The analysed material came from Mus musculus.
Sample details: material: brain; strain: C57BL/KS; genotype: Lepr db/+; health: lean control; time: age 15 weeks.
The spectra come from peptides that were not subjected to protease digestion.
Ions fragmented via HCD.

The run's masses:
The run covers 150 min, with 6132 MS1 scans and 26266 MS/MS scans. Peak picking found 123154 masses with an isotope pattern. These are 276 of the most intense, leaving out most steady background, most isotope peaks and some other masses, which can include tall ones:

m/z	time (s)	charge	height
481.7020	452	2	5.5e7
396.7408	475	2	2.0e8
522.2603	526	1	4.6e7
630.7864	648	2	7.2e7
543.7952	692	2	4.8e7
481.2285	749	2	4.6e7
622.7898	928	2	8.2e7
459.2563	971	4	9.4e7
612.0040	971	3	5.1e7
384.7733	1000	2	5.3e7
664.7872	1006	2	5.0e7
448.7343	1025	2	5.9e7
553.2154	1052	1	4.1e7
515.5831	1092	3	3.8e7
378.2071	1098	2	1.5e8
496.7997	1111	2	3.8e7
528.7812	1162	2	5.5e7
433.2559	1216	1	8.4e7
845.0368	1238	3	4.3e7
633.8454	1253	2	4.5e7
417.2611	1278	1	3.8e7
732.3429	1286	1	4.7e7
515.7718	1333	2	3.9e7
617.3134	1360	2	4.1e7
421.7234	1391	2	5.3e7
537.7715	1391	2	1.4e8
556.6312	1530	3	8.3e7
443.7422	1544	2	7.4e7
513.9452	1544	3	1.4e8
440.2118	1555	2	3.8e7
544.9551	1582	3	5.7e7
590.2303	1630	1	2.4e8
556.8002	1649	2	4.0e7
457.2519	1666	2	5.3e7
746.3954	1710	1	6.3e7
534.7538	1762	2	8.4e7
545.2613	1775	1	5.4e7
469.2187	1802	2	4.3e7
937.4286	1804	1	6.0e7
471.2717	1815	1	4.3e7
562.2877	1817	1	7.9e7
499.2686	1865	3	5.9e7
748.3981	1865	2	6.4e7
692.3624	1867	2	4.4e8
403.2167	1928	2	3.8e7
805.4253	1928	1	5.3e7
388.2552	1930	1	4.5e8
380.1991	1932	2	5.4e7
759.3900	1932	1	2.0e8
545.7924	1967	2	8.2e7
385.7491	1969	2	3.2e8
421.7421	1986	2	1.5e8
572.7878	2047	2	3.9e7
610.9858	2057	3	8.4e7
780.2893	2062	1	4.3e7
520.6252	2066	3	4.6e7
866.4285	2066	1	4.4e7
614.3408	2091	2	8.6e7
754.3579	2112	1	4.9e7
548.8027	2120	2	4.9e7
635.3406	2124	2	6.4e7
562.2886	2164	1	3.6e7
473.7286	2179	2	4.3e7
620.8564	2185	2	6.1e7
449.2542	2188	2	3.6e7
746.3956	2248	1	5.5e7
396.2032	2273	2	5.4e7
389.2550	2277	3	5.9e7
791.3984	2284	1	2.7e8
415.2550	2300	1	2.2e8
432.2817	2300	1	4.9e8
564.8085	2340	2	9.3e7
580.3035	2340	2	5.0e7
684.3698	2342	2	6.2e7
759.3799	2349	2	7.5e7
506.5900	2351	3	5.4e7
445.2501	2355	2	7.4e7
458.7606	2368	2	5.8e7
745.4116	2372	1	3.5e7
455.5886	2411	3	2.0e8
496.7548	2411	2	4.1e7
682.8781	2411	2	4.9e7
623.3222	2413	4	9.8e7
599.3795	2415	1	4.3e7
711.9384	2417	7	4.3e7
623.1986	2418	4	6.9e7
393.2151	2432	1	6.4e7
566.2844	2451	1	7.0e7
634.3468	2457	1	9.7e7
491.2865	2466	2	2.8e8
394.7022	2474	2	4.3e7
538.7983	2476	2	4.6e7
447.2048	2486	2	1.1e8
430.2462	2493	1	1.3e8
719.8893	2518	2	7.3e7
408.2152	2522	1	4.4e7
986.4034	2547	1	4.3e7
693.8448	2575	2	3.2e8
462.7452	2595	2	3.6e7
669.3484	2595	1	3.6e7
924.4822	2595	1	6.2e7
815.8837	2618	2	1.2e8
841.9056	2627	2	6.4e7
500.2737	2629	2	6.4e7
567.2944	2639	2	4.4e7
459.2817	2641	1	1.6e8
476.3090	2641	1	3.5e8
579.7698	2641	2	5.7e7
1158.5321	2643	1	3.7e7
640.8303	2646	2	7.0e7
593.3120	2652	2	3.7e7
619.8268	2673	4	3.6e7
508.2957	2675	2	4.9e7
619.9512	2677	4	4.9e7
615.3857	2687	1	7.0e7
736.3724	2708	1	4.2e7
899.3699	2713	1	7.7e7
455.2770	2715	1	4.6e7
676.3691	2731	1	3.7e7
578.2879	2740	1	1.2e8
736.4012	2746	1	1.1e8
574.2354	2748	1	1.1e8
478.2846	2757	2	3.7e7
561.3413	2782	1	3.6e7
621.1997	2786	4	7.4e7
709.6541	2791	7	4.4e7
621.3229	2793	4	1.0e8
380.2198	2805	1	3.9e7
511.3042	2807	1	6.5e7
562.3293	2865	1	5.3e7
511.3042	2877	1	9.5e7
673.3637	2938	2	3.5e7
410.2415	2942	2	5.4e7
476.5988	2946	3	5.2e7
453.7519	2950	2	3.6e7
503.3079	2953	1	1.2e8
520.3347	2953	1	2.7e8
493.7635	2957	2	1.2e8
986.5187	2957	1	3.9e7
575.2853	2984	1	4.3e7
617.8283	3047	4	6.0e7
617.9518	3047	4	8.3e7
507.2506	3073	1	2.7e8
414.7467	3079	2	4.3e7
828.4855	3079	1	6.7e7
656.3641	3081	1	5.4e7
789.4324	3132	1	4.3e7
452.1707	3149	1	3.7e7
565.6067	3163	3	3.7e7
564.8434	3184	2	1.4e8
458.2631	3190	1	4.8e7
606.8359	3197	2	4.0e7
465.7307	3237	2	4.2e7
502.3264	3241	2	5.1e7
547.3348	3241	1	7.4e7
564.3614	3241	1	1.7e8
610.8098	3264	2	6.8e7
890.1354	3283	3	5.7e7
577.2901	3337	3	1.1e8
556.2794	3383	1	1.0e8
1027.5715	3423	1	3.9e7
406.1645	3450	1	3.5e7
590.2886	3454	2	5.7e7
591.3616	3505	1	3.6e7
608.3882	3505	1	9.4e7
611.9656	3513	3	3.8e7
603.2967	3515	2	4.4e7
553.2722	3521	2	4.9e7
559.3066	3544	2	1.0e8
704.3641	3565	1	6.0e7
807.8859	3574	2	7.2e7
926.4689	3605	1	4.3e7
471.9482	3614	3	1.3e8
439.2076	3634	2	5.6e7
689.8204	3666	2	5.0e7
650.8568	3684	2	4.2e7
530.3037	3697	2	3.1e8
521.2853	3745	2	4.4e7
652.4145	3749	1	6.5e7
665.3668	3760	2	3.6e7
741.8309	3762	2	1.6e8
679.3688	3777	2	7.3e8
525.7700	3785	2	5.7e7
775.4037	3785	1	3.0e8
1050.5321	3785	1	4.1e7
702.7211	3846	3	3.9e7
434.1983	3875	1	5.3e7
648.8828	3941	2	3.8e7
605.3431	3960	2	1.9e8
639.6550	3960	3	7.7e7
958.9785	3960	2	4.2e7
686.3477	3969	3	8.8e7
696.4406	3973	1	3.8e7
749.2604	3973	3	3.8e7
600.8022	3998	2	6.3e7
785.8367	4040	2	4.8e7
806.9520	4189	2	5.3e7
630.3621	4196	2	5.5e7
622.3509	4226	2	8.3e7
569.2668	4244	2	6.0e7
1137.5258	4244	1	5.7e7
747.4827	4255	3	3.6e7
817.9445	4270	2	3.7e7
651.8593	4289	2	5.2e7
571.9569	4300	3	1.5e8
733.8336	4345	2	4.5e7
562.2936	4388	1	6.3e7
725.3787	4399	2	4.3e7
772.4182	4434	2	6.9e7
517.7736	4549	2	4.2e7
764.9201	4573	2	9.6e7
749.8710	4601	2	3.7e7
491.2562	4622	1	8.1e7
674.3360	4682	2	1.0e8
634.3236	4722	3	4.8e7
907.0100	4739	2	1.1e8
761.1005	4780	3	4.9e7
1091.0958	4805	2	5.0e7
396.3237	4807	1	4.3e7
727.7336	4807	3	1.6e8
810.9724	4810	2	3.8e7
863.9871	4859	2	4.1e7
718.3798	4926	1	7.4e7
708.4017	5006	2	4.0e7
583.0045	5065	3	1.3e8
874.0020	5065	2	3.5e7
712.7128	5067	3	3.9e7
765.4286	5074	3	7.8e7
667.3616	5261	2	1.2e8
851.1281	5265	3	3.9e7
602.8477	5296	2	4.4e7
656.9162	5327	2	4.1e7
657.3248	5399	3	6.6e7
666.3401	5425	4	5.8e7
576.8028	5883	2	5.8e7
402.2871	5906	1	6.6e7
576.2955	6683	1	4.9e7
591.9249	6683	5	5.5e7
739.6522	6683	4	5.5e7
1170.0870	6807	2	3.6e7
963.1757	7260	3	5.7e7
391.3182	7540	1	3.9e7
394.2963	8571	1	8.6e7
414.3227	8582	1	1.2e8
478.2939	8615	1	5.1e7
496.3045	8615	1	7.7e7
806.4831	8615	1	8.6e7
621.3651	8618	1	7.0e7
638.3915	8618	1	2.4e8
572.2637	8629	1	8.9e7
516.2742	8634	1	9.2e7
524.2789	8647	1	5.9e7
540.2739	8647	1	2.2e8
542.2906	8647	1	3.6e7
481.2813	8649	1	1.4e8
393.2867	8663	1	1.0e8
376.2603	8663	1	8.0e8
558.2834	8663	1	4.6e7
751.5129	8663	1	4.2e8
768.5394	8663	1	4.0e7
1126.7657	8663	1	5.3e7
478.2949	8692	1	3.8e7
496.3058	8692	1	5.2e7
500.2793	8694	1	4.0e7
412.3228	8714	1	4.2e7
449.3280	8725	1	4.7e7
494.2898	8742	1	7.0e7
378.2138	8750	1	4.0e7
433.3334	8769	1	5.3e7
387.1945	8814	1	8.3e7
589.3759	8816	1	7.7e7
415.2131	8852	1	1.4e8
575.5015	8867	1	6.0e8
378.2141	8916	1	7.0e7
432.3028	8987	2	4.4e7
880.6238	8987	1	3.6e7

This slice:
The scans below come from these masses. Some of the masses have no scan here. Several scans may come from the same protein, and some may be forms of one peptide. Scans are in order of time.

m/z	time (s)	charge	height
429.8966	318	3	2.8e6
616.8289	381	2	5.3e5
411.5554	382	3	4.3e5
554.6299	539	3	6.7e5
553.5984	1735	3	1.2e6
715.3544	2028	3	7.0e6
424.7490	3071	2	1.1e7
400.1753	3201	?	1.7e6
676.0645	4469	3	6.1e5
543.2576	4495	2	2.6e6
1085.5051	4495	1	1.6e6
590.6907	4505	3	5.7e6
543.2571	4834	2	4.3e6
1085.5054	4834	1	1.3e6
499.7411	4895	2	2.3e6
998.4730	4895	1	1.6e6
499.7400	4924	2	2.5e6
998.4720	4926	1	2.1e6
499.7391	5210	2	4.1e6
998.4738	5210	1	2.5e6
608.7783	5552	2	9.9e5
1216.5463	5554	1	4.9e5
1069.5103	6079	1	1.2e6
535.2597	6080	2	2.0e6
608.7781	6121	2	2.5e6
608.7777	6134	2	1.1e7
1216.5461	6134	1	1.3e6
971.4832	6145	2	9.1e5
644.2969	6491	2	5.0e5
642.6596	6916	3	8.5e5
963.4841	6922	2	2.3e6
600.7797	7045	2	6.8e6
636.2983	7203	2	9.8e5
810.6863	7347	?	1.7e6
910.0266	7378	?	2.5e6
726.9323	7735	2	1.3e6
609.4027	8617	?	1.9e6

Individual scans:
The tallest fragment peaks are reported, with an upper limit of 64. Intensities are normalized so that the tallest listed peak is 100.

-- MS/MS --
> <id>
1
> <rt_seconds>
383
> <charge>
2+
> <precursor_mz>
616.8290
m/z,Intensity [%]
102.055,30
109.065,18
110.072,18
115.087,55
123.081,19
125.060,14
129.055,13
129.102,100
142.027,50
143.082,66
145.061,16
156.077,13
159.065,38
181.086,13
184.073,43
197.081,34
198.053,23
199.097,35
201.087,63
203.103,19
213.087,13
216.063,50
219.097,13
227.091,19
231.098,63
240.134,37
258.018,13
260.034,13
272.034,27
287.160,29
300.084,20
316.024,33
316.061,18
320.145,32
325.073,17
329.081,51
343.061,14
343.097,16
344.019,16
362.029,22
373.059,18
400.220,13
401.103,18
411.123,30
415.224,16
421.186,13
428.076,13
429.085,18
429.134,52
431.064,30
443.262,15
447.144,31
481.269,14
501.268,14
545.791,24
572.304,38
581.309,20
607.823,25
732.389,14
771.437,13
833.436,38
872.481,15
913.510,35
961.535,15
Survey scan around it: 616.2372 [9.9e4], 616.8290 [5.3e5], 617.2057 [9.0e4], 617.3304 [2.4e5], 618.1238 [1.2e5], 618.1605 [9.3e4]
Best candidate: AAEKTKQGVTEA - 0.99
Source protein: Beta-synuclein (Sncb, Q91ZZ3)
Identified fragments: y2 at 219.10, y3 at 320.15, y7 at 732.39, y8 at 833.44, y9 at 961.54, y9^2 at 481.27, y10^2 at 545.79, y11^2 at 581.31, b2 at 143.08, b4 at 400.22, b5 at 501.27, b9 at 913.51, b11^2 at 572.30, y2-H2O at 201.09, a2 at 115.09, precursor-H2O^2 at 607.82, E immonium at 102.06

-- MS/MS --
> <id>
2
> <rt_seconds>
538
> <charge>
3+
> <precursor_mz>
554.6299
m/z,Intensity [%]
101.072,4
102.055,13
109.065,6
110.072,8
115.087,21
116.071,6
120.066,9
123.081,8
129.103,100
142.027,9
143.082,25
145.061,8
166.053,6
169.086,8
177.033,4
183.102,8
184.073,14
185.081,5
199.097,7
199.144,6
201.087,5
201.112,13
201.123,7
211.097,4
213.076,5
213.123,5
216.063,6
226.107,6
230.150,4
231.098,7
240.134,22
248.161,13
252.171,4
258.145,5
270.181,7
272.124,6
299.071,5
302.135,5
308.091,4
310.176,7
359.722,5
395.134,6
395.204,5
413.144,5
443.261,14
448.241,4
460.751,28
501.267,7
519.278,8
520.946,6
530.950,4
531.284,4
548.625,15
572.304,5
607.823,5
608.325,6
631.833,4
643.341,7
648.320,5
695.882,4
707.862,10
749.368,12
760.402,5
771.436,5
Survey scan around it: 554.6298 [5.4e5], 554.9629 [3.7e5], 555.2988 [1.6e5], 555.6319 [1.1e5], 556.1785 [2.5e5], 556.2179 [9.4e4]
Relative to scan 1, the neutral mass is about 429.22 Da heavier. Recurring here: that scan's b2, b5 and b11^2. Shifted by that mass, divided by the ion's charge: that scan's y2 to 648.32 (y6 here), y3 to 749.37 (y7 here), y9^2 to 695.88 (y13^2 here), y10^2 to 760.40 (y14^2 here).
Best candidate: AAEKTKQGVTEAAEKT - 0.99
Source protein: Beta-synuclein (Sncb, Q91ZZ3)
Identified fragments: y1 at 120.07, y2 at 248.16, y4 at 448.24, y5 at 519.28, y6 at 648.32, y7 at 749.37, y12^2 at 631.83, y13^2 at 695.88, y14^2 at 760.40, y15^3 at 530.95, b2 at 143.08, b3 at 272.12, b5 at 501.27, b11^2 at 572.30, b12^2 at 607.82, b13^2 at 643.34, b14^2 at 707.86, y1-H2O at 102.06, y2-H2O at 230.15, y2-NH3^2 at 116.07, a2 at 115.09, precursor-H2O^3 at 548.63, GVT-H2O internal at 240.13, GVT internal at 258.15, TEA internal at 302.14, Q immonium at 101.07, y15^3+i at 531.28, b12^2+i at 608.33

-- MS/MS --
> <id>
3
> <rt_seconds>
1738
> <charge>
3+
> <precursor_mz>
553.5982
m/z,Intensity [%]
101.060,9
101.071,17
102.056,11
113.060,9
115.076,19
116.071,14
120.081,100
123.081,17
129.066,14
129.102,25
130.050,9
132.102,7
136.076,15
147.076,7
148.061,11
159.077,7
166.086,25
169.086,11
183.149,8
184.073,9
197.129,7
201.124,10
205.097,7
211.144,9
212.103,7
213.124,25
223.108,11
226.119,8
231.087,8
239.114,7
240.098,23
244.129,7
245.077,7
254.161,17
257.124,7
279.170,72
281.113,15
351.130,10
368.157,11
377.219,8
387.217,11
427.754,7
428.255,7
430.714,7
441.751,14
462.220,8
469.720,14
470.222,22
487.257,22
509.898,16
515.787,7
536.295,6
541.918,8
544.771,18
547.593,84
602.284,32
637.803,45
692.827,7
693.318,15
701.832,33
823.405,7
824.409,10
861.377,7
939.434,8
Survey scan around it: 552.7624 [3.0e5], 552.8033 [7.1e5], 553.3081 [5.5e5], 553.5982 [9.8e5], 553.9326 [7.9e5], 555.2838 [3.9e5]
Best candidate: QQQADDAEERAERL - 0.99
Source protein: Tropomyosin 3, related sequence 7 (Tpm3-rs7, D3Z2H9)
Identified fragments: y1 at 132.10, y6^2 at 387.22, y8^2 at 487.26, y9^2 at 544.77, y10^2 at 602.28, y11^2 at 637.80, y12^2 at 701.83, b2 at 257.12, y12-H2O^2 at 692.83, y12-NH3^2 at 693.32, b2-H2O at 239.11, b2-NH3 at 240.10, b3-NH3 at 368.16, a1 at 101.07, precursor-H2O^3 at 547.59, E immonium at 102.06

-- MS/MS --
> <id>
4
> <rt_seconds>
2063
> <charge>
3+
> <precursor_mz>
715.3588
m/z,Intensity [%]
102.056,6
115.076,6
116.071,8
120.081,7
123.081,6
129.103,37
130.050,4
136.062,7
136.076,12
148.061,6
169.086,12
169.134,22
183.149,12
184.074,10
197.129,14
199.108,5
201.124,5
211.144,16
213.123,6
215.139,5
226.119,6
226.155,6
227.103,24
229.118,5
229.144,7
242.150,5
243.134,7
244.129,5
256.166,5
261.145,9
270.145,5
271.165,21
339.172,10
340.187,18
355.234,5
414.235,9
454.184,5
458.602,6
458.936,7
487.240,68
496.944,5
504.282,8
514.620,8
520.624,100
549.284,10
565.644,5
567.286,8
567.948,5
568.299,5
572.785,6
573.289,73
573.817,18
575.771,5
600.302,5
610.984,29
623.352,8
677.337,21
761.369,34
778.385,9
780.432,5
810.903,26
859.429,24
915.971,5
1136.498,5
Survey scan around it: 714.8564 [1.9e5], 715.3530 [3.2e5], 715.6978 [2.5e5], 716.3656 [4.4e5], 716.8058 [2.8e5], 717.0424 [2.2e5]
Best candidate: unidentified

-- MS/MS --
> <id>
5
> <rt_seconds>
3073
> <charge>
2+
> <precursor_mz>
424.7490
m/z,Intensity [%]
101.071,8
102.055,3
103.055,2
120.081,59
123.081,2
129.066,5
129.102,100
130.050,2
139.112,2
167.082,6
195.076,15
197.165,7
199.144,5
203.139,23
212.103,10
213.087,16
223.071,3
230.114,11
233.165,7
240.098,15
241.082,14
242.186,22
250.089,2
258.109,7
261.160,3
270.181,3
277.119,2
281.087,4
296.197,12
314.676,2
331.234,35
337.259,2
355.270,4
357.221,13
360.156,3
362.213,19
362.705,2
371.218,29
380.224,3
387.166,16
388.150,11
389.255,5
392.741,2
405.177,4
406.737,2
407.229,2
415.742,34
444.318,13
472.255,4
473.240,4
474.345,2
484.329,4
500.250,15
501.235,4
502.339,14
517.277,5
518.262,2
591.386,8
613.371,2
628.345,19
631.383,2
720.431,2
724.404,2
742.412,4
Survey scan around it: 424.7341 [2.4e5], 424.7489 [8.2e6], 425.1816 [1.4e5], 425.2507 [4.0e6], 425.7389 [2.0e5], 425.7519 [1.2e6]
Best candidate: QEFLKLA - 0.90
Identified fragments: y2 at 203.14, y3 at 331.23, y4 at 444.32, y5 at 591.39, y5^2 at 296.20, y6 at 720.43, b2 at 258.11, b3 at 405.18, b4 at 518.26, b6^2 at 380.22, b2-H2O at 240.10, b2-NH3 at 241.08, b3-H2O at 387.17, b3-NH3 at 388.15, b4-H2O at 500.25, b4-NH3 at 501.24, b5-H2O at 628.35, b5-H2O^2 at 314.68, b6-NH3 at 742.41, b6-H2O^2 at 371.22, a1 at 101.07, a2 at 230.11, precursor-H2O^2 at 415.74, FL-CO internal at 233.17, LK internal at 242.19, FL internal at 261.16, EF internal at 277.12, LKL internal at 355.27, FLK internal at 389.26, FLKL internal at 502.34, E immonium at 102.06, F immonium at 120.08

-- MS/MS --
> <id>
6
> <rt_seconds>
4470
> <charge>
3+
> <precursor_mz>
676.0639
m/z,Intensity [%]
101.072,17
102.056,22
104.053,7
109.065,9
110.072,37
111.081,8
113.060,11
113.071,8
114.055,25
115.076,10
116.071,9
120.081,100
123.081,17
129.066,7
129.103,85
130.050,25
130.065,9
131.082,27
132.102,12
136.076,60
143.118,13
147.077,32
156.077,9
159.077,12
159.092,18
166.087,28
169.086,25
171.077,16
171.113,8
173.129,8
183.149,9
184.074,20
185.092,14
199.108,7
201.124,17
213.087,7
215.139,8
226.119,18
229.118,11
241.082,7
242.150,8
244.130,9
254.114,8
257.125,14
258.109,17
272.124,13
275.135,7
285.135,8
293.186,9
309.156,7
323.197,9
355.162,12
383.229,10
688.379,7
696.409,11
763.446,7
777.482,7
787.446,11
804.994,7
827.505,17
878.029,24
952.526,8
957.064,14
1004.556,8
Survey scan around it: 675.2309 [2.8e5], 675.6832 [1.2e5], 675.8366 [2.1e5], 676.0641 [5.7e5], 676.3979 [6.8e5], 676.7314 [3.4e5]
Best candidate: (+42.01)-AGTTTIEAVKRKIQVLQQ - 0.90
Source protein: Tropomyosin 3, related sequence 7 (Tpm3-rs7, D3Z2H9)
Identified fragments: y1 at 147.08, y2 at 275.14, y14^2 at 827.51, y15^2 at 878.03, y17^2 at 957.06, b1 at 114.06, b2 at 171.08, b3 at 272.12, y1-H2O at 129.07, y1-NH3 at 130.05, y2-H2O at 257.13, y2-NH3 at 258.11, b3-H2O at 254.11, b4-H2O at 355.16, a3 at 244.13, Q immonium at 101.07, E immonium at 102.06

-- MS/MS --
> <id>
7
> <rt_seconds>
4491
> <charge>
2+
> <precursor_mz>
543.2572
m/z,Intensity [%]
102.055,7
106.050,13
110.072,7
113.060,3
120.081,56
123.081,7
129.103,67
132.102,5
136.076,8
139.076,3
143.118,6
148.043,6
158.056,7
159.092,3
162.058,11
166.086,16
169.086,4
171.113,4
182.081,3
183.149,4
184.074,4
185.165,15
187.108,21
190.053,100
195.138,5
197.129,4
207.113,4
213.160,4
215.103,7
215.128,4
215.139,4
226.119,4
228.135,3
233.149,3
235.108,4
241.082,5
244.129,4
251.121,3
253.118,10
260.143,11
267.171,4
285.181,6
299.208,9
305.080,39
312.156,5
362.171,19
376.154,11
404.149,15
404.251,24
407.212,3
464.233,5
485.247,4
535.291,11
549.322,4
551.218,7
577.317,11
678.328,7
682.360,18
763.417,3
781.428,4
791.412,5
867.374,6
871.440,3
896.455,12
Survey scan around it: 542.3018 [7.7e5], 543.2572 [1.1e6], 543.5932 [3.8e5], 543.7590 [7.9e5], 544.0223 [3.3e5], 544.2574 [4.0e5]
Best candidate: (+42.01)-M(+15.99)DVFMKGLS - 0.99
Source protein: Beta-synuclein (Sncb, Q91ZZ3) (or a close relative)
Identified fragments: y1 at 106.05, y4 at 404.25, y5 at 535.29, y6 at 682.36, y7 at 781.43, y8 at 896.46, b1 at 190.05, b2 at 305.08, b3 at 404.15, b4 at 551.22, b7 at 867.37, y7-H2O at 763.42, b2-CH4SO at 241.08, a1 at 162.06, a3 at 376.15, GL-CO internal at 143.12, GL internal at 171.11, DV-CO internal at 187.11, DV internal at 215.10, MK internal at 260.14, KGL internal at 299.21, DVF internal at 362.17, FMK internal at 407.21, FMKG internal at 464.23, F immonium at 120.08

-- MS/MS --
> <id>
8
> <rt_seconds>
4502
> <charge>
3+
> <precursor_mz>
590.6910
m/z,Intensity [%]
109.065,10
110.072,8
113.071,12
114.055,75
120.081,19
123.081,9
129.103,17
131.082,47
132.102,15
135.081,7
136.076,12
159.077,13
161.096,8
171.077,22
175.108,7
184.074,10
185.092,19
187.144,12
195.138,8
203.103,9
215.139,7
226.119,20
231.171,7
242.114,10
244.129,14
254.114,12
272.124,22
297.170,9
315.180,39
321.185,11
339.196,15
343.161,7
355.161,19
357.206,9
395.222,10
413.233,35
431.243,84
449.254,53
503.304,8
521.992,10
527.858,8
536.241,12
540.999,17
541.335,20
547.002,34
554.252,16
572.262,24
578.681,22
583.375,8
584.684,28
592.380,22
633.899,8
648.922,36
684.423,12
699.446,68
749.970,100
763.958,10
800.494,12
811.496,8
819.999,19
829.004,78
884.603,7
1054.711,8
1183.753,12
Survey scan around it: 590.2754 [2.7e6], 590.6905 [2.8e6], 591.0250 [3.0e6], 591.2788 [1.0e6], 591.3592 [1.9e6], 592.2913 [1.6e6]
Relative to scan 6, this peptide measures about 256.12 Da lighter. Recurring here: scan 6's b1, b2 and b3. Shifted by that mass, divided by the ion's charge: that scan's y14^2 to 699.45 (y12^2 here), y15^2 to 749.97 (y13^2 here), y17^2 to 829.00 (y15^2 here).
Best candidate: (+42.01)-AGTTTIEAVKRKIQVL - 0.99
Source protein: Tropomyosin 3, related sequence 7 (Tpm3-rs7, D3Z2H9)
Identified fragments: y1 at 132.10, y2 at 231.17, y7 at 884.60, y9 at 1054.71, y9^2 at 527.86, y10 at 1183.75, y10^2 at 592.38, y11^2 at 648.92, y12^2 at 699.45, y13^2 at 749.97, y14^2 at 800.49, y15^2 at 829.00, b1 at 114.06, b2 at 171.08, b3 at 272.12, y15-H2O^2 at 820.00, b3-H2O at 254.11, b4-H2O at 355.16, a3 at 244.13, precursor-H2O^3 at 584.68, GT-CO internal at 131.08, GT internal at 159.08, TT-CO internal at 175.11, TT-H2O internal at 185.09, TI-CO internal at 187.14, TT internal at 203.10, TI internal at 215.14

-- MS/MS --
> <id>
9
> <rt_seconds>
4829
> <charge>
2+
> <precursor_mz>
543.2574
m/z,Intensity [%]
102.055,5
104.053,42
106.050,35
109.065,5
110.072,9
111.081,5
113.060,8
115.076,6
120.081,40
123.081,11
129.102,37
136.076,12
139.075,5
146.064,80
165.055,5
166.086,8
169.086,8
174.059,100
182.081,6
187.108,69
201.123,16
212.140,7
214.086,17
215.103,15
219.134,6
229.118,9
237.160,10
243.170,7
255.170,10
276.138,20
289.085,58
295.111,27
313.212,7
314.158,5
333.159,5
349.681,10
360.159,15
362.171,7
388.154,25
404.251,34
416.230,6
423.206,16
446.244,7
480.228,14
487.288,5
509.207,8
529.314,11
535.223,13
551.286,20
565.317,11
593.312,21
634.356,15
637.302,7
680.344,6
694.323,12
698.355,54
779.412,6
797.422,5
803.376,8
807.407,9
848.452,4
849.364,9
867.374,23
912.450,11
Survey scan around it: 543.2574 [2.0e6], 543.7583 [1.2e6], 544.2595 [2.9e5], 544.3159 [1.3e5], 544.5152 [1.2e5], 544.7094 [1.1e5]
Same precursor as scan 7, but 6 min later. A modification may sit on another residue here, which would move the fragments between the two sites. The peaks in common include scan 7's b7, y1 and y4.
Best candidate: (+42.01)-MDVFM(+15.99)KGLS - 0.99
Source protein: Beta-synuclein (Sncb, Q91ZZ3) (or a close relative)
Identified fragments: y1 at 106.05, y2 at 219.13, y4 at 404.25, y5 at 551.29, y6 at 698.36, y6^2 at 349.68, y7 at 797.42, y8 at 912.45, b1 at 174.06, b2 at 289.09, b3 at 388.15, b4 at 535.22, b7 at 867.37, y2-H2O at 201.12, y5-CH4SO at 487.29, y6-CH4SO at 634.36, y6-H2O at 680.34, y7-H2O at 779.41, y8-CH4SO at 848.45, b7-CH4SO at 803.38, b7-H2O at 849.36, a1 at 146.06, a3 at 360.16, DV-CO internal at 187.11, DV internal at 215.10, M(+15.99)K internal at 276.14, FM(+15.99) internal at 295.11, M(+15.99)KG internal at 333.16, DVF internal at 362.17, FM(+15.99)K internal at 423.21, M(+15.99)KGL internal at 446.24, FM(+15.99)KG internal at 480.23, DVFM(+15.99) internal at 509.21, M immonium at 104.05, F immonium at 120.08

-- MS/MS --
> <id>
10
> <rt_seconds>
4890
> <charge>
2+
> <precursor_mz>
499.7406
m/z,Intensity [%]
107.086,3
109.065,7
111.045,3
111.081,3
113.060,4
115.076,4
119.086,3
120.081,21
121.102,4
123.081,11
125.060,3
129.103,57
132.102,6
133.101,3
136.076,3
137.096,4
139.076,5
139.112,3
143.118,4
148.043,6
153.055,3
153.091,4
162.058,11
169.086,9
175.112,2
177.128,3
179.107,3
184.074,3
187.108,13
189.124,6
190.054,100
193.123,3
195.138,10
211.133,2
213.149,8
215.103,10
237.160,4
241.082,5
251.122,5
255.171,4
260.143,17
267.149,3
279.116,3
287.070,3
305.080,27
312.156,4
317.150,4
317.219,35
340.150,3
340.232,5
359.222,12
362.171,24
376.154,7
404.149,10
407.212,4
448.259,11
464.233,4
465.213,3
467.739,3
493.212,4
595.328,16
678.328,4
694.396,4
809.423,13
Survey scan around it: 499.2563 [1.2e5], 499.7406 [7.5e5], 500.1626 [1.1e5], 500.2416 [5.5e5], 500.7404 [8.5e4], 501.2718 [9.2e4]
Against scan 7, the neutral mass is about 87.03 Da lighter. The peaks in common include scan 7's b1, b2 and b3. Shifted by that mass: scan 7's y4 to 317.22 (y3 here), y5 to 448.26 (y4 here), y6 to 595.33 (y5 here), y7 to 694.40 (y6 here), y8 to 809.42 (y7 here).
Best candidate: (+42.01)-M(+15.99)DVFMKGL - 0.99
Source protein: Beta-synuclein (Sncb, Q91ZZ3) (or a close relative)
Identified fragments: y1 at 132.10, y2 at 189.12, y3 at 317.22, y4 at 448.26, y5 at 595.33, y6 at 694.40, y7 at 809.42, b1 at 190.05, b2 at 305.08, b3 at 404.15, b2-CH4SO at 241.08, b2-H2O at 287.07, b3-CH4SO at 340.15, a1 at 162.06, a3 at 376.15, precursor-CH4SO^2 at 467.74, DV-CO internal at 187.11, DV internal at 215.10, FM-CO internal at 251.12, MK internal at 260.14, FM internal at 279.12, DVF internal at 362.17, FMK internal at 407.21, FMKG internal at 464.23, DVFM internal at 493.21, F immonium at 120.08

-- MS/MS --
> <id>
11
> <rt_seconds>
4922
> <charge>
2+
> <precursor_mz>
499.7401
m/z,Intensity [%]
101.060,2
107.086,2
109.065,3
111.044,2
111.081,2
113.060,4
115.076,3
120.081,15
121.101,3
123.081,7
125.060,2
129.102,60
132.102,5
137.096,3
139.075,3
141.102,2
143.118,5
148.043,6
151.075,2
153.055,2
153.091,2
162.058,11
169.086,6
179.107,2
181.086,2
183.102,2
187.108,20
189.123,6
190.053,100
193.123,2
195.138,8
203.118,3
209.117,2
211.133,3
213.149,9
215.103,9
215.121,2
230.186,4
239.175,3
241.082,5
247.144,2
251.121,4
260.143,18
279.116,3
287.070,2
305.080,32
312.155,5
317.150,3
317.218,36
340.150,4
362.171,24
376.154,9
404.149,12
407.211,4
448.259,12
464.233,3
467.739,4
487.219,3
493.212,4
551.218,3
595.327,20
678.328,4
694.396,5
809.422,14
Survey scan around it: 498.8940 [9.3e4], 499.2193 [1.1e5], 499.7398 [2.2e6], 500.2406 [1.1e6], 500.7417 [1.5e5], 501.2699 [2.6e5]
Same precursor as scan 10. Recurring here: that scan's b3, y1, y2, y3, y4, y5, y6 and y7.
Best candidate: (+42.01)-M(+15.99)DVFMKGL - 0.99
Source protein: Beta-synuclein (Sncb, Q91ZZ3) (or a close relative)
Identified fragments: y1 at 132.10, y2 at 189.12, y3 at 317.22, y4 at 448.26, y5 at 595.33, y6 at 694.40, y7 at 809.42, b1 at 190.05, b2 at 305.08, b3 at 404.15, b4 at 551.22, b2-CH4SO at 241.08, b2-H2O at 287.07, b3-CH4SO at 340.15, b4-CH4SO at 487.22, a1 at 162.06, a3 at 376.15, precursor-CH4SO^2 at 467.74, DV-CO internal at 187.11, DV internal at 215.10, VF internal at 247.14, FM-CO internal at 251.12, MK internal at 260.14, FM internal at 279.12, DVF internal at 362.17, FMK internal at 407.21, FMKG internal at 464.23, DVFM internal at 493.21, F immonium at 120.08

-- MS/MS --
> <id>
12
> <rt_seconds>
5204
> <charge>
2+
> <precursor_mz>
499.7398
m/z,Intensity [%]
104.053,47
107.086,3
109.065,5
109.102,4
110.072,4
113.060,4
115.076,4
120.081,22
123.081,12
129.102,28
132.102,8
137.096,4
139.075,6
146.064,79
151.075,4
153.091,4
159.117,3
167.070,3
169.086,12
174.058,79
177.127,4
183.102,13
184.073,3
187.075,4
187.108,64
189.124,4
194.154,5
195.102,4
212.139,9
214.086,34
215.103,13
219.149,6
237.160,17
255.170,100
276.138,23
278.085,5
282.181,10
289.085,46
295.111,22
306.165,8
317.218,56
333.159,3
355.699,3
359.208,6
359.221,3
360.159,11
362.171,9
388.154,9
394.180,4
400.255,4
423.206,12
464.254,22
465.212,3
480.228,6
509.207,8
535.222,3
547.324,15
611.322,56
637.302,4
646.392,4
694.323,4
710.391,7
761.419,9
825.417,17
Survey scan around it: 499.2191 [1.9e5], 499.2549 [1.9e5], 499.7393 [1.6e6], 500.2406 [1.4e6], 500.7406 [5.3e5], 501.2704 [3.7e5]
The same precursor as scan 11, but 5 min later. A modification may sit on another residue here, which would move the fragments between the two sites. Recurring here: scan 11's y1, y2 and y3.
Best candidate: (+42.01)-MDVFM(+15.99)KGL - 0.99
Source protein: Beta-synuclein (Sncb, Q91ZZ3) (or a close relative)
Identified fragments: y1 at 132.10, y2 at 189.12, y3 at 317.22, y4 at 464.25, y5 at 611.32, y5^2 at 306.17, y6 at 710.39, y6^2 at 355.70, y7 at 825.42, b1 at 174.06, b2 at 289.09, b3 at 388.15, b4 at 535.22, y4-CH4SO at 400.26, y5-CH4SO at 547.32, y6-CH4SO at 646.39, y7-CH4SO at 761.42, a1 at 146.06, a3 at 360.16, DV-CO internal at 187.11, DV internal at 215.10, M(+15.99)K internal at 276.14, FM(+15.99) internal at 295.11, M(+15.99)KG internal at 333.16, DVF internal at 362.17, VFM(+15.99) internal at 394.18, FM(+15.99)K internal at 423.21, FM(+15.99)KG internal at 480.23, DVFM(+15.99) internal at 509.21, M immonium at 104.05, F immonium at 120.08

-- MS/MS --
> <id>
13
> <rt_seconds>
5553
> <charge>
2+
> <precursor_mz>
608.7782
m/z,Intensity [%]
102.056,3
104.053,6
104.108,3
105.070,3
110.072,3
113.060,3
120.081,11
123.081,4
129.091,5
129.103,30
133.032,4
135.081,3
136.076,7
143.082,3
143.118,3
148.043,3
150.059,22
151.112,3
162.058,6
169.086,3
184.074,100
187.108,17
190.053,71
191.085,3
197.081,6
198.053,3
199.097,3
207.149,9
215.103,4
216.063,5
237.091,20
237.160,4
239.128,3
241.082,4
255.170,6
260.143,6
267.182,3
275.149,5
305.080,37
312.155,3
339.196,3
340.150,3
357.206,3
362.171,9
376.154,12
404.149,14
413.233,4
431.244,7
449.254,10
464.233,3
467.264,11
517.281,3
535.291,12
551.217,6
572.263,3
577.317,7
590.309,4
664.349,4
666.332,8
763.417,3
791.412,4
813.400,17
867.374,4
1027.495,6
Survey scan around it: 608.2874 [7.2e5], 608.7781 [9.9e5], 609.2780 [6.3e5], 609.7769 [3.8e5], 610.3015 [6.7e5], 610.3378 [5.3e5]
Compared with scan 9, this peptide measures about 131.04 Da heavier. Recurring here: that scan's b7. Moved by the same mass: that scan's y1 to 237.09 (y2 here), y4 to 535.29 (y5 here).
Best candidate: (+42.01)-M(+15.99)DVFMKGLSM - 0.99
Source protein: Beta-synuclein (Sncb, Q91ZZ3)
Identified fragments: y1 at 150.06, y2 at 237.09, y5 at 535.29, y6 at 666.33, y7 at 813.40, y9 at 1027.50, b1 at 190.05, b2 at 305.08, b3 at 404.15, b4 at 551.22, b7 at 867.37, y5-H2O at 517.28, b2-CH4SO at 241.08, b3-CH4SO at 340.15, a1 at 162.06, a3 at 376.15, DV-CO internal at 187.11, DV internal at 215.10, MK internal at 260.14, DVF internal at 362.17, FMKG internal at 464.23, M immonium at 104.05, F immonium at 120.08

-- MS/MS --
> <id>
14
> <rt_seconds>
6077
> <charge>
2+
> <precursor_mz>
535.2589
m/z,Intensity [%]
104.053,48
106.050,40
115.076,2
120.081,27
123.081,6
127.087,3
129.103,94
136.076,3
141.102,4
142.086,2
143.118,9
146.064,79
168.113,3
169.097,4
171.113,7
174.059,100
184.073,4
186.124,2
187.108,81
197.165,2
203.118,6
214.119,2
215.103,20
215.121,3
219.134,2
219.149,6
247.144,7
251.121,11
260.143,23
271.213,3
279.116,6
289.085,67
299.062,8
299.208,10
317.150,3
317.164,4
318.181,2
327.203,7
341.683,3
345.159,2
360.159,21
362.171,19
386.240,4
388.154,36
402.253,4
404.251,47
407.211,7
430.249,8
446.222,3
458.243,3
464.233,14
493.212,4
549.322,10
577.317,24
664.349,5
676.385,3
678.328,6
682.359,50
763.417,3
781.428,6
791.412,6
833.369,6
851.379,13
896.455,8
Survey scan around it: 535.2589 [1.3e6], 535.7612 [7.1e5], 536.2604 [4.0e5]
Relative to scan 7, the neutral mass is about 16.00 Da lighter. Recurring here: that scan's y1, y4, y6, y7 and y8. Moved by the same mass: scan 7's b1 to 174.06, b2 to 289.09, b3 to 388.15, b7 to 851.38.
Best candidate: (+42.01)-MDVFMKGLS - 0.99
Source protein: Beta-synuclein (Sncb, Q91ZZ3) (or a close relative)
Identified fragments: y1 at 106.05, y2 at 219.13, y4 at 404.25, y6 at 682.36, y6^2 at 341.68, y7 at 781.43, y8 at 896.46, b1 at 174.06, b2 at 289.09, b3 at 388.15, b7 at 851.38, y4-H2O at 386.24, y6-H2O at 664.35, y7-H2O at 763.42, b7-H2O at 833.37, a1 at 146.06, a3 at 360.16, GL-CO internal at 143.12, GL internal at 171.11, KG internal at 186.12, DV-CO internal at 187.11, DV internal at 215.10, VF-CO internal at 219.15, VF internal at 247.14, FM-CO internal at 251.12, MK internal at 260.14, FM internal at 279.12, KGL internal at 299.21, MKG internal at 317.16, DVF internal at 362.17, FMK internal at 407.21, MKGL internal at 430.25, FMKG internal at 464.23, DVFM internal at 493.21, M immonium at 104.05, F immonium at 120.08

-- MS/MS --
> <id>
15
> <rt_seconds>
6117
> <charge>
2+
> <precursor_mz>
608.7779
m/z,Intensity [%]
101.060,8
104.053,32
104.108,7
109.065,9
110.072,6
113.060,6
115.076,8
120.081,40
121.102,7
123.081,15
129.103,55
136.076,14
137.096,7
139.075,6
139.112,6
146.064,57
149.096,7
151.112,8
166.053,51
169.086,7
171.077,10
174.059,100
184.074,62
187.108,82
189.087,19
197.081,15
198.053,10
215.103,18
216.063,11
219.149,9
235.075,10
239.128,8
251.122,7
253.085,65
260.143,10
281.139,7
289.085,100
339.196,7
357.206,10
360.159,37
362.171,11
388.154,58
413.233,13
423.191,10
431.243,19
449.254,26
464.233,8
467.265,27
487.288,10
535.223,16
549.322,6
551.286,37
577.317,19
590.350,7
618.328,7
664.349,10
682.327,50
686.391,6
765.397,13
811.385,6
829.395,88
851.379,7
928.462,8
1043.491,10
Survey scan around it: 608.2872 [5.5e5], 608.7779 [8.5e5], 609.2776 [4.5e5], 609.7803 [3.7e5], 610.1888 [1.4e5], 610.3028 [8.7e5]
Relative to scan 9, this peptide measures about 131.04 Da heavier. The peaks in common include scan 9's b1, b2, b3 and b4. Shifted by that mass: scan 9's y5 to 682.33 (y6 here), y6 to 829.40 (y7 here), y7 to 928.46 (y8 here), y8 to 1043.49 (y9 here).
Best candidate: (+42.01)-MDVFMKGLSM(+15.99) - 0.99
Source protein: Beta-synuclein (Sncb, Q91ZZ3)
Identified fragments: y1 at 166.05, y2 at 253.09, y4 at 423.19, y5 at 551.29, y6 at 682.33, y7 at 829.40, y8 at 928.46, y9 at 1043.49, b1 at 174.06, b2 at 289.09, b3 at 388.15, b4 at 535.22, b7 at 851.38, y2-CH4SO at 189.09, y2-H2O at 235.08, y5-CH4SO at 487.29, y6-CH4SO at 618.33, y7-CH4SO at 765.40, y7-H2O at 811.39, a1 at 146.06, a3 at 360.16, DV-CO internal at 187.11, DV internal at 215.10, MK internal at 260.14, DVF internal at 362.17, FMKG internal at 464.23, M immonium at 104.05, F immonium at 120.08

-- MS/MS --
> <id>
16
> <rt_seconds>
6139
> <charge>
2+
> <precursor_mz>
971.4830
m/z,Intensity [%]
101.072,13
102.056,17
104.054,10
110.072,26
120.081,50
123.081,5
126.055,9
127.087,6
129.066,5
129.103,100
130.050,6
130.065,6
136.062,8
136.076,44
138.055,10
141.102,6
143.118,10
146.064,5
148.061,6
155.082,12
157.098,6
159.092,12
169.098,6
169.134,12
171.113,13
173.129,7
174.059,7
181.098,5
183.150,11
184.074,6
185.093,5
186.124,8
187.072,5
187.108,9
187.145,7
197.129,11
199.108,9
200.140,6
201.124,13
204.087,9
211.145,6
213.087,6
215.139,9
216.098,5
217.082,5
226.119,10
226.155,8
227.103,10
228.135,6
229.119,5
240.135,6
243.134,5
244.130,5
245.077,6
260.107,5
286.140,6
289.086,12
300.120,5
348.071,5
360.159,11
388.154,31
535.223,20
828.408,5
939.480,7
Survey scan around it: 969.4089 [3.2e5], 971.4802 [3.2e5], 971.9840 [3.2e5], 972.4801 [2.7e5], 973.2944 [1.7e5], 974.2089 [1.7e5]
Best candidate: (+42.01)-MDVFMKGLSM(+15.99)AKEGVVAA - 0.40; (+42.01)-MDVFM(+15.99)KGLSMAKEGVVAA - 0.15; other - 0.45
These differ only in where the modification sits.
Source protein: Beta-synuclein (Sncb, Q91ZZ3), if the peptide is right
Identified fragments (best match): b1 at 174.06, b2 at 289.09, b3 at 388.15, b4 at 535.22, a1 at 146.06, a3 at 360.16, precursor-CH4SO^2 at 939.48, EGV internal at 286.14, E immonium at 102.06, M immonium at 104.05, F immonium at 120.08

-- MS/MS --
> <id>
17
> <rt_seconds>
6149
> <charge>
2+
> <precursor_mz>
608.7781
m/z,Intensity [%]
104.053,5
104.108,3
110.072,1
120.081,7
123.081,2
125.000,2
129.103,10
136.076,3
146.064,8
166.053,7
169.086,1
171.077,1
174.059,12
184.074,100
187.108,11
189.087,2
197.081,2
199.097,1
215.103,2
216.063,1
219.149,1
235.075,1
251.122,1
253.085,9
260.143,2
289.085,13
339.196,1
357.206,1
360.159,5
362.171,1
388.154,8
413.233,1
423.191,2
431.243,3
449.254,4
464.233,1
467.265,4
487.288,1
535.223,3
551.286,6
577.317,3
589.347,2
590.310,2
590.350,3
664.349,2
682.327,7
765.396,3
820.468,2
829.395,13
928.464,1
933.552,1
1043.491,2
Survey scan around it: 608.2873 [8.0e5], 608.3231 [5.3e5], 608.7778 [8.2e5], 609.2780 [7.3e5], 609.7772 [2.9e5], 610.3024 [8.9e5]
The same precursor as scan 15. Recurring here: that scan's y1, y2, y4, y5, y6, y7, y8 and y9.
Best candidate: (+42.01)-MDVFMKGLSM(+15.99) - 0.99
Source protein: Beta-synuclein (Sncb, Q91ZZ3)
Identified fragments: y1 at 166.05, y2 at 253.09, y4 at 423.19, y5 at 551.29, y6 at 682.33, y7 at 829.40, y8 at 928.46, y9 at 1043.49, b1 at 174.06, b2 at 289.09, b3 at 388.15, b4 at 535.22, y2-CH4SO at 189.09, y2-H2O at 235.08, y5-CH4SO at 487.29, y7-CH4SO at 765.40, a1 at 146.06, a3 at 360.16, DVF internal at 362.17, FMKG internal at 464.23, M immonium at 104.05, F immonium at 120.08

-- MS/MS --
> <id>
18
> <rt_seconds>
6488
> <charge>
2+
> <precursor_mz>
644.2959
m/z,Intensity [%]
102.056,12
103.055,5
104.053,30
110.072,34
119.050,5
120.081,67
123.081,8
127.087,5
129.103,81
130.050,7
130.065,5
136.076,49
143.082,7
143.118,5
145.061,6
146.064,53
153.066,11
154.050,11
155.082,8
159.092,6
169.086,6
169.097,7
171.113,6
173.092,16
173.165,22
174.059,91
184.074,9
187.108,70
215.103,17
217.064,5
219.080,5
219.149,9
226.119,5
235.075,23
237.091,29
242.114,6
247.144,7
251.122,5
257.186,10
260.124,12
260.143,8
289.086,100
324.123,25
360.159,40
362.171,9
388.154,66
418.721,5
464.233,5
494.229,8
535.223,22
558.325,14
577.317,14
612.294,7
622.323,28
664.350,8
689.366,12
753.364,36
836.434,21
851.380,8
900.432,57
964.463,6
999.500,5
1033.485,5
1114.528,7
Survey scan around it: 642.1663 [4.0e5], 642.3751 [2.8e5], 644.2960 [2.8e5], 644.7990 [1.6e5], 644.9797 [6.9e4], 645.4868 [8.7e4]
Against scan 17, this peptide measures about 71.04 Da heavier. Recurring here: scan 17's b1, b2, b3 and b4. Shifted by that mass: scan 17's y1 to 237.09 (y2 here), y2 to 324.12 (y3 here), y4 to 494.23 (y5 here), y5 to 622.32 (y6 here), y6 to 753.36 (y7 here).
Best candidate: (+42.01)-MDVFMKGLSM(+15.99)A - 0.99
Source protein: Beta-synuclein (Sncb, Q91ZZ3)
Identified fragments: y2 at 237.09, y3 at 324.12, y5 at 494.23, y6 at 622.32, y7 at 753.36, y8 at 900.43, y9 at 999.50, y10 at 1114.53, b1 at 174.06, b2 at 289.09, b3 at 388.15, b4 at 535.22, b7 at 851.38, b8 at 964.46, y2-CH4SO at 173.09, y2-H2O at 219.08, y3-CH4SO at 260.12, y6-CH4SO at 558.33, y7-CH4SO at 689.37, y8-CH4SO at 836.43, b9-H2O at 1033.49, a1 at 146.06, a3 at 360.16, precursor-CH4SO^2 at 612.29, GL-CO internal at 143.12, GL internal at 171.11, DV-CO internal at 187.11, DV internal at 215.10, SM(+15.99)-H2O internal at 217.06, VF-CO internal at 219.15, SM(+15.99) internal at 235.08, VF internal at 247.14, MK internal at 260.14, DVF internal at 362.17, FMKG internal at 464.23, M immonium at 104.05, F immonium at 120.08

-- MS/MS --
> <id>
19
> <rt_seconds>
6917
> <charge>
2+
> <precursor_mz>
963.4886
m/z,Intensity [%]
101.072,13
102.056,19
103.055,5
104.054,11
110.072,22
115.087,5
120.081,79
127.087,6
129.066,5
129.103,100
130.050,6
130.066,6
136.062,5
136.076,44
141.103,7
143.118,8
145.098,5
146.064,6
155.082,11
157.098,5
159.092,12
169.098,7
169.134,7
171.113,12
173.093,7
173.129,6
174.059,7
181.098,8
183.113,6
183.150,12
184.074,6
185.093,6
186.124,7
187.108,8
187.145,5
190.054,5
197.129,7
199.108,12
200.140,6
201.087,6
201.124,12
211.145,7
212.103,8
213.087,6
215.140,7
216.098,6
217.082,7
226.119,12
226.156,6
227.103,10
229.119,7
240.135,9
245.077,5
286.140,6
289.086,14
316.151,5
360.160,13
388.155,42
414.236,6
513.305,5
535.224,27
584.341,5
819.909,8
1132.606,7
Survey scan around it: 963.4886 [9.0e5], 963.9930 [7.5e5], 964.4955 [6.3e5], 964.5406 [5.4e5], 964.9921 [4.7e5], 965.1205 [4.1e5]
Against scan 14, this peptide measures about 856.46 Da heavier. Recurring here: scan 14's b1, b2 and b3.
Best candidate: (+42.01)-MDVFMKGLSMAKEGVVAA - 0.90
Source protein: Beta-synuclein (Sncb, Q91ZZ3)
Identified fragments: y12 at 1132.61, b1 at 174.06, b2 at 289.09, b3 at 388.16, b4 at 535.22, a1 at 146.06, a3 at 360.16, EGV internal at 286.14, KEGV internal at 414.24, E immonium at 102.06, M immonium at 104.05, F immonium at 120.08

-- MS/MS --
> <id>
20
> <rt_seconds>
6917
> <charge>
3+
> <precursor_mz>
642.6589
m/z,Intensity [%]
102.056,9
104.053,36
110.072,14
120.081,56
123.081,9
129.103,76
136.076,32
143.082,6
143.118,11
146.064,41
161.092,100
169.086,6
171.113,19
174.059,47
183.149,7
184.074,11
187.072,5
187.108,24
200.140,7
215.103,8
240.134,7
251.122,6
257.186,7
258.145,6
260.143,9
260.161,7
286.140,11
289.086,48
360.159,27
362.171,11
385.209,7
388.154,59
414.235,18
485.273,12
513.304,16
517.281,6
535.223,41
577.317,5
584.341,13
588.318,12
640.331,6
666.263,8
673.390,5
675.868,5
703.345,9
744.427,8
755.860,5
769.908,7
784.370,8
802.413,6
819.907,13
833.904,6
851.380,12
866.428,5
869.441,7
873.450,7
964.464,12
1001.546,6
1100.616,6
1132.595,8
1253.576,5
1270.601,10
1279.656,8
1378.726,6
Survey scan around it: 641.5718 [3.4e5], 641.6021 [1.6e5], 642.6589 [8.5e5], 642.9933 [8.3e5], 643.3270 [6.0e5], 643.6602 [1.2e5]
Same neutral mass as scan 19, in a different charge state and at about the same time. Shared peaks include scan 19's b1, b2, b3, b4 and y12.
Best candidate: (+42.01)-MDVFMKGLSMAKEGVVAA - 0.99
Source protein: Beta-synuclein (Sncb, Q91ZZ3)
Identified fragments: y2 at 161.09, y3 at 260.16, y7 at 673.39, y8 at 744.43, y12 at 1132.60, y15^2 at 769.91, b1 at 174.06, b2 at 289.09, b3 at 388.15, b4 at 535.22, b5 at 666.26, b7 at 851.38, b8 at 964.46, b11 at 1253.58, b13^2 at 755.86, b14^2 at 784.37, b15^2 at 833.90, y2-H2O at 143.08, a1 at 146.06, a3 at 360.16, GL-CO internal at 143.12, GL internal at 171.11, EG internal at 187.07, DV-CO internal at 187.11, AK internal at 200.14, DV internal at 215.10, KE-H2O internal at 240.13, KE internal at 258.15, MK internal at 260.14, EGV internal at 286.14, DVF internal at 362.17, EGVV internal at 385.21, KEGV internal at 414.24, E immonium at 102.06, M immonium at 104.05, F immonium at 120.08

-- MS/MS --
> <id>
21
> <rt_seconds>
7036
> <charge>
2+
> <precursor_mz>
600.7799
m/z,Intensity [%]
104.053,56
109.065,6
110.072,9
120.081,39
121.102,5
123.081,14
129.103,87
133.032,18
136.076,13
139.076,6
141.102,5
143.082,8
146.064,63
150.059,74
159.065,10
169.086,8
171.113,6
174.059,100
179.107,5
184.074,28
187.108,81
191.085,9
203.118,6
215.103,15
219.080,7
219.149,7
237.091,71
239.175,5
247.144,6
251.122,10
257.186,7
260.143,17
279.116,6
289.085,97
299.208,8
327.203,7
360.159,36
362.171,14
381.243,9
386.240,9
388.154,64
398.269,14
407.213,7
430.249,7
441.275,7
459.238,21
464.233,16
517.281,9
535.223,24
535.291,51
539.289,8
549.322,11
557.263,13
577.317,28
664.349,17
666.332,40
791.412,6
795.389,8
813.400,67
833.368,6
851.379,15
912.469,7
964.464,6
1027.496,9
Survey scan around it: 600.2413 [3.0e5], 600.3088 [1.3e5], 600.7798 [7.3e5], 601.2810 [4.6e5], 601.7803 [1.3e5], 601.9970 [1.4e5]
Against scan 15, this peptide measures about 16.00 Da lighter. The peaks in common include that scan's b1, b2, b3, b4 and b7. Moved by the same mass: that scan's y1 to 150.06, y2 to 237.09, y5 to 535.29, y6 to 666.33, y7 to 813.40.
Best candidate: (+42.01)-MDVFMKGLSM - 0.99
Source protein: Beta-synuclein (Sncb, Q91ZZ3)
Identified fragments: y1 at 150.06, y2 at 237.09, y5 at 535.29, y6 at 666.33, y7 at 813.40, y8 at 912.47, y9 at 1027.50, b1 at 174.06, b2 at 289.09, b3 at 388.15, b4 at 535.22, b7 at 851.38, b8 at 964.46, y2-H2O at 219.08, y5-H2O at 517.28, y7-H2O at 795.39, b7-H2O at 833.37, a1 at 146.06, a3 at 360.16, GL internal at 171.11, DV-CO internal at 187.11, DV internal at 215.10, VF-CO internal at 219.15, VF internal at 247.14, FM-CO internal at 251.12, MK internal at 260.14, FM internal at 279.12, KGL internal at 299.21, DVF internal at 362.17, KGLS internal at 386.24, FMK internal at 407.21, MKGL internal at 430.25, FMKG internal at 464.23, M immonium at 104.05, F immonium at 120.08

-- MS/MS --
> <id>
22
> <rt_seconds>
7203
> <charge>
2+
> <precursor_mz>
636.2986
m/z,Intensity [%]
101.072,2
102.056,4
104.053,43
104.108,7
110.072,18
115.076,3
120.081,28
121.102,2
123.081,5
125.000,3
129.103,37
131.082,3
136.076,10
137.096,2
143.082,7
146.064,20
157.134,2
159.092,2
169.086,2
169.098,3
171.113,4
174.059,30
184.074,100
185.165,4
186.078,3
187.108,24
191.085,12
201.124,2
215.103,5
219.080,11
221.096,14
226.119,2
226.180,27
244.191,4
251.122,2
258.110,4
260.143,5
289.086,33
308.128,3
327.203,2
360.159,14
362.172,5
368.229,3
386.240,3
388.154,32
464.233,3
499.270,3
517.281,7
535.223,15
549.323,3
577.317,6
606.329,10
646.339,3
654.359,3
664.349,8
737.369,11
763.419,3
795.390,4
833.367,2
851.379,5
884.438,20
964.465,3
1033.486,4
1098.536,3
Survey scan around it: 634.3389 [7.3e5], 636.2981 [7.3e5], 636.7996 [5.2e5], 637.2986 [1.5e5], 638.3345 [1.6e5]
Compared with scan 18, the neutral mass is about 15.99 Da lighter. Recurring here: scan 18's b1, b2, b3, b4, b7 and b8. Shifted by that mass: that scan's y2 to 221.10, y3 to 308.13, y6 to 606.33, y7 to 737.37, y8 to 884.44.
Best candidate: (+42.01)-MDVFMKGLSMA - 0.99
Source protein: Beta-synuclein (Sncb, Q91ZZ3)
Identified fragments: y2 at 221.10, y3 at 308.13, y6 at 606.33, y7 at 737.37, y8 at 884.44, y10 at 1098.54, b1 at 174.06, b2 at 289.09, b3 at 388.15, b4 at 535.22, b7 at 851.38, b8 at 964.47, b7-H2O at 833.37, b9-H2O at 1033.49, a1 at 146.06, a3 at 360.16, GL internal at 171.11, DV-CO internal at 187.11, SM-CO internal at 191.09, LS internal at 201.12, DV internal at 215.10, SM internal at 219.08, MK internal at 260.14, DVF internal at 362.17, KGLS internal at 386.24, FMKG internal at 464.23, M immonium at 104.05, F immonium at 120.08

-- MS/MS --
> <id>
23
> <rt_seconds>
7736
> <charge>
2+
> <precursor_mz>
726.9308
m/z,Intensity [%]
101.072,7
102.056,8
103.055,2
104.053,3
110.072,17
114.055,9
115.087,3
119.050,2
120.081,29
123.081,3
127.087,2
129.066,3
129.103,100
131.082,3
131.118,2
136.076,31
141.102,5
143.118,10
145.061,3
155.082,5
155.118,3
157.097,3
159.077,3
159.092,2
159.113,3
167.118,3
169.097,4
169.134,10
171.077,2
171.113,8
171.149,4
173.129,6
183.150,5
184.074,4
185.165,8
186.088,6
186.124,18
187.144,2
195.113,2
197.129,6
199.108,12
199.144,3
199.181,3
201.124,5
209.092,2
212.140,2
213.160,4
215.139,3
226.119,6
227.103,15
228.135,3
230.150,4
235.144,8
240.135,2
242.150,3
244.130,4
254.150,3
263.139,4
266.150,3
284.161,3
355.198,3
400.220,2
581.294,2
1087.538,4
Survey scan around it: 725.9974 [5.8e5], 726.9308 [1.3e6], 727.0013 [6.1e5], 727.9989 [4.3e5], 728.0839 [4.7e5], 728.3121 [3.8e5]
Best candidate: no peptide assigned

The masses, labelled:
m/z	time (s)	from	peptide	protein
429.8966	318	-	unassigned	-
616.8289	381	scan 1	AAEKTKQGVTEA	Sncb
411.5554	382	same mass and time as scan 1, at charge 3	AAEKTKQGVTEA	Sncb
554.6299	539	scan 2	AAEKTKQGVTEAAEKT	Sncb
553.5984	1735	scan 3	QQQADDAEERAERL	Tpm3-rs7
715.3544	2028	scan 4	unassigned	-
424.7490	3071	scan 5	QEFLKLA	-
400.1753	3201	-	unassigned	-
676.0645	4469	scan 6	(+42.01)-AGTTTIEAVKRKIQVLQQ	Tpm3-rs7
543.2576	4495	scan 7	(+42.01)-M(+15.99)DVFMKGLS	Sncb (or a close relative)
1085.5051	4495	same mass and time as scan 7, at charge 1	(+42.01)-M(+15.99)DVFMKGLS	Sncb (or a close relative)
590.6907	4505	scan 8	(+42.01)-AGTTTIEAVKRKIQVL	Tpm3-rs7
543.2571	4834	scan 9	(+42.01)-MDVFM(+15.99)KGLS	Sncb (or a close relative)
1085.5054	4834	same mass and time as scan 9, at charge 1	(+42.01)-MDVFM(+15.99)KGLS	Sncb (or a close relative)
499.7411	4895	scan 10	(+42.01)-M(+15.99)DVFMKGL	Sncb (or a close relative)
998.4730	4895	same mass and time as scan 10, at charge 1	(+42.01)-M(+15.99)DVFMKGL	Sncb (or a close relative)
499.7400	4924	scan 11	(+42.01)-M(+15.99)DVFMKGL	Sncb (or a close relative)
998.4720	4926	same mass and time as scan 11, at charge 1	(+42.01)-M(+15.99)DVFMKGL	Sncb (or a close relative)
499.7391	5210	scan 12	(+42.01)-MDVFM(+15.99)KGL	Sncb (or a close relative)
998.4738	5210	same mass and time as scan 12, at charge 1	(+42.01)-MDVFM(+15.99)KGL	Sncb (or a close relative)
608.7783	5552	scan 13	(+42.01)-M(+15.99)DVFMKGLSM	Sncb
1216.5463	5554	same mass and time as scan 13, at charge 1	(+42.01)-M(+15.99)DVFMKGLSM	Sncb
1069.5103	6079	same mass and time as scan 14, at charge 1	(+42.01)-MDVFMKGLS	Sncb (or a close relative)
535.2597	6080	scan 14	(+42.01)-MDVFMKGLS	Sncb (or a close relative)
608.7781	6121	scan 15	(+42.01)-MDVFMKGLSM(+15.99)	Sncb
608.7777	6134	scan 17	(+42.01)-MDVFMKGLSM(+15.99)	Sncb
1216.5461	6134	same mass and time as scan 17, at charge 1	(+42.01)-MDVFMKGLSM(+15.99)	Sncb
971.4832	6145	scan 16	(+42.01)-MDVFMKGLSM(+15.99)AKEGVVAA (only a guess)	Sncb, if the peptide is right
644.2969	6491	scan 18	(+42.01)-MDVFMKGLSM(+15.99)A	Sncb
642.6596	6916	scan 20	(+42.01)-MDVFMKGLSMAKEGVVAA	Sncb
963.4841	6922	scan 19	(+42.01)-MDVFMKGLSMAKEGVVAA	Sncb
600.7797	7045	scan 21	(+42.01)-MDVFMKGLSM	Sncb
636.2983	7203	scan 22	(+42.01)-MDVFMKGLSMA	Sncb
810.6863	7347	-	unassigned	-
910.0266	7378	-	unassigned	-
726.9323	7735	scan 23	unassigned	-
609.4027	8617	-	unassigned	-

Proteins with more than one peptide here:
- Scans 1, 2, 7, 9, 10, 11, 12, 13, 14, 15, 17, 18, 19, 20, 21 and 22: 7 peptides of Beta-synuclein (Sncb, Q91ZZ3). These scans cover residues 1-33 of its 133 residues. 2 of the peptides could also come from a close relative. Scan 16 may belong here too.
- Scans 3, 6 and 8: 3 peptides of Tropomyosin 3, related sequence 7 (Tpm3-rs7, D3Z2H9). These scans cover residues 2-31 of its 248 residues.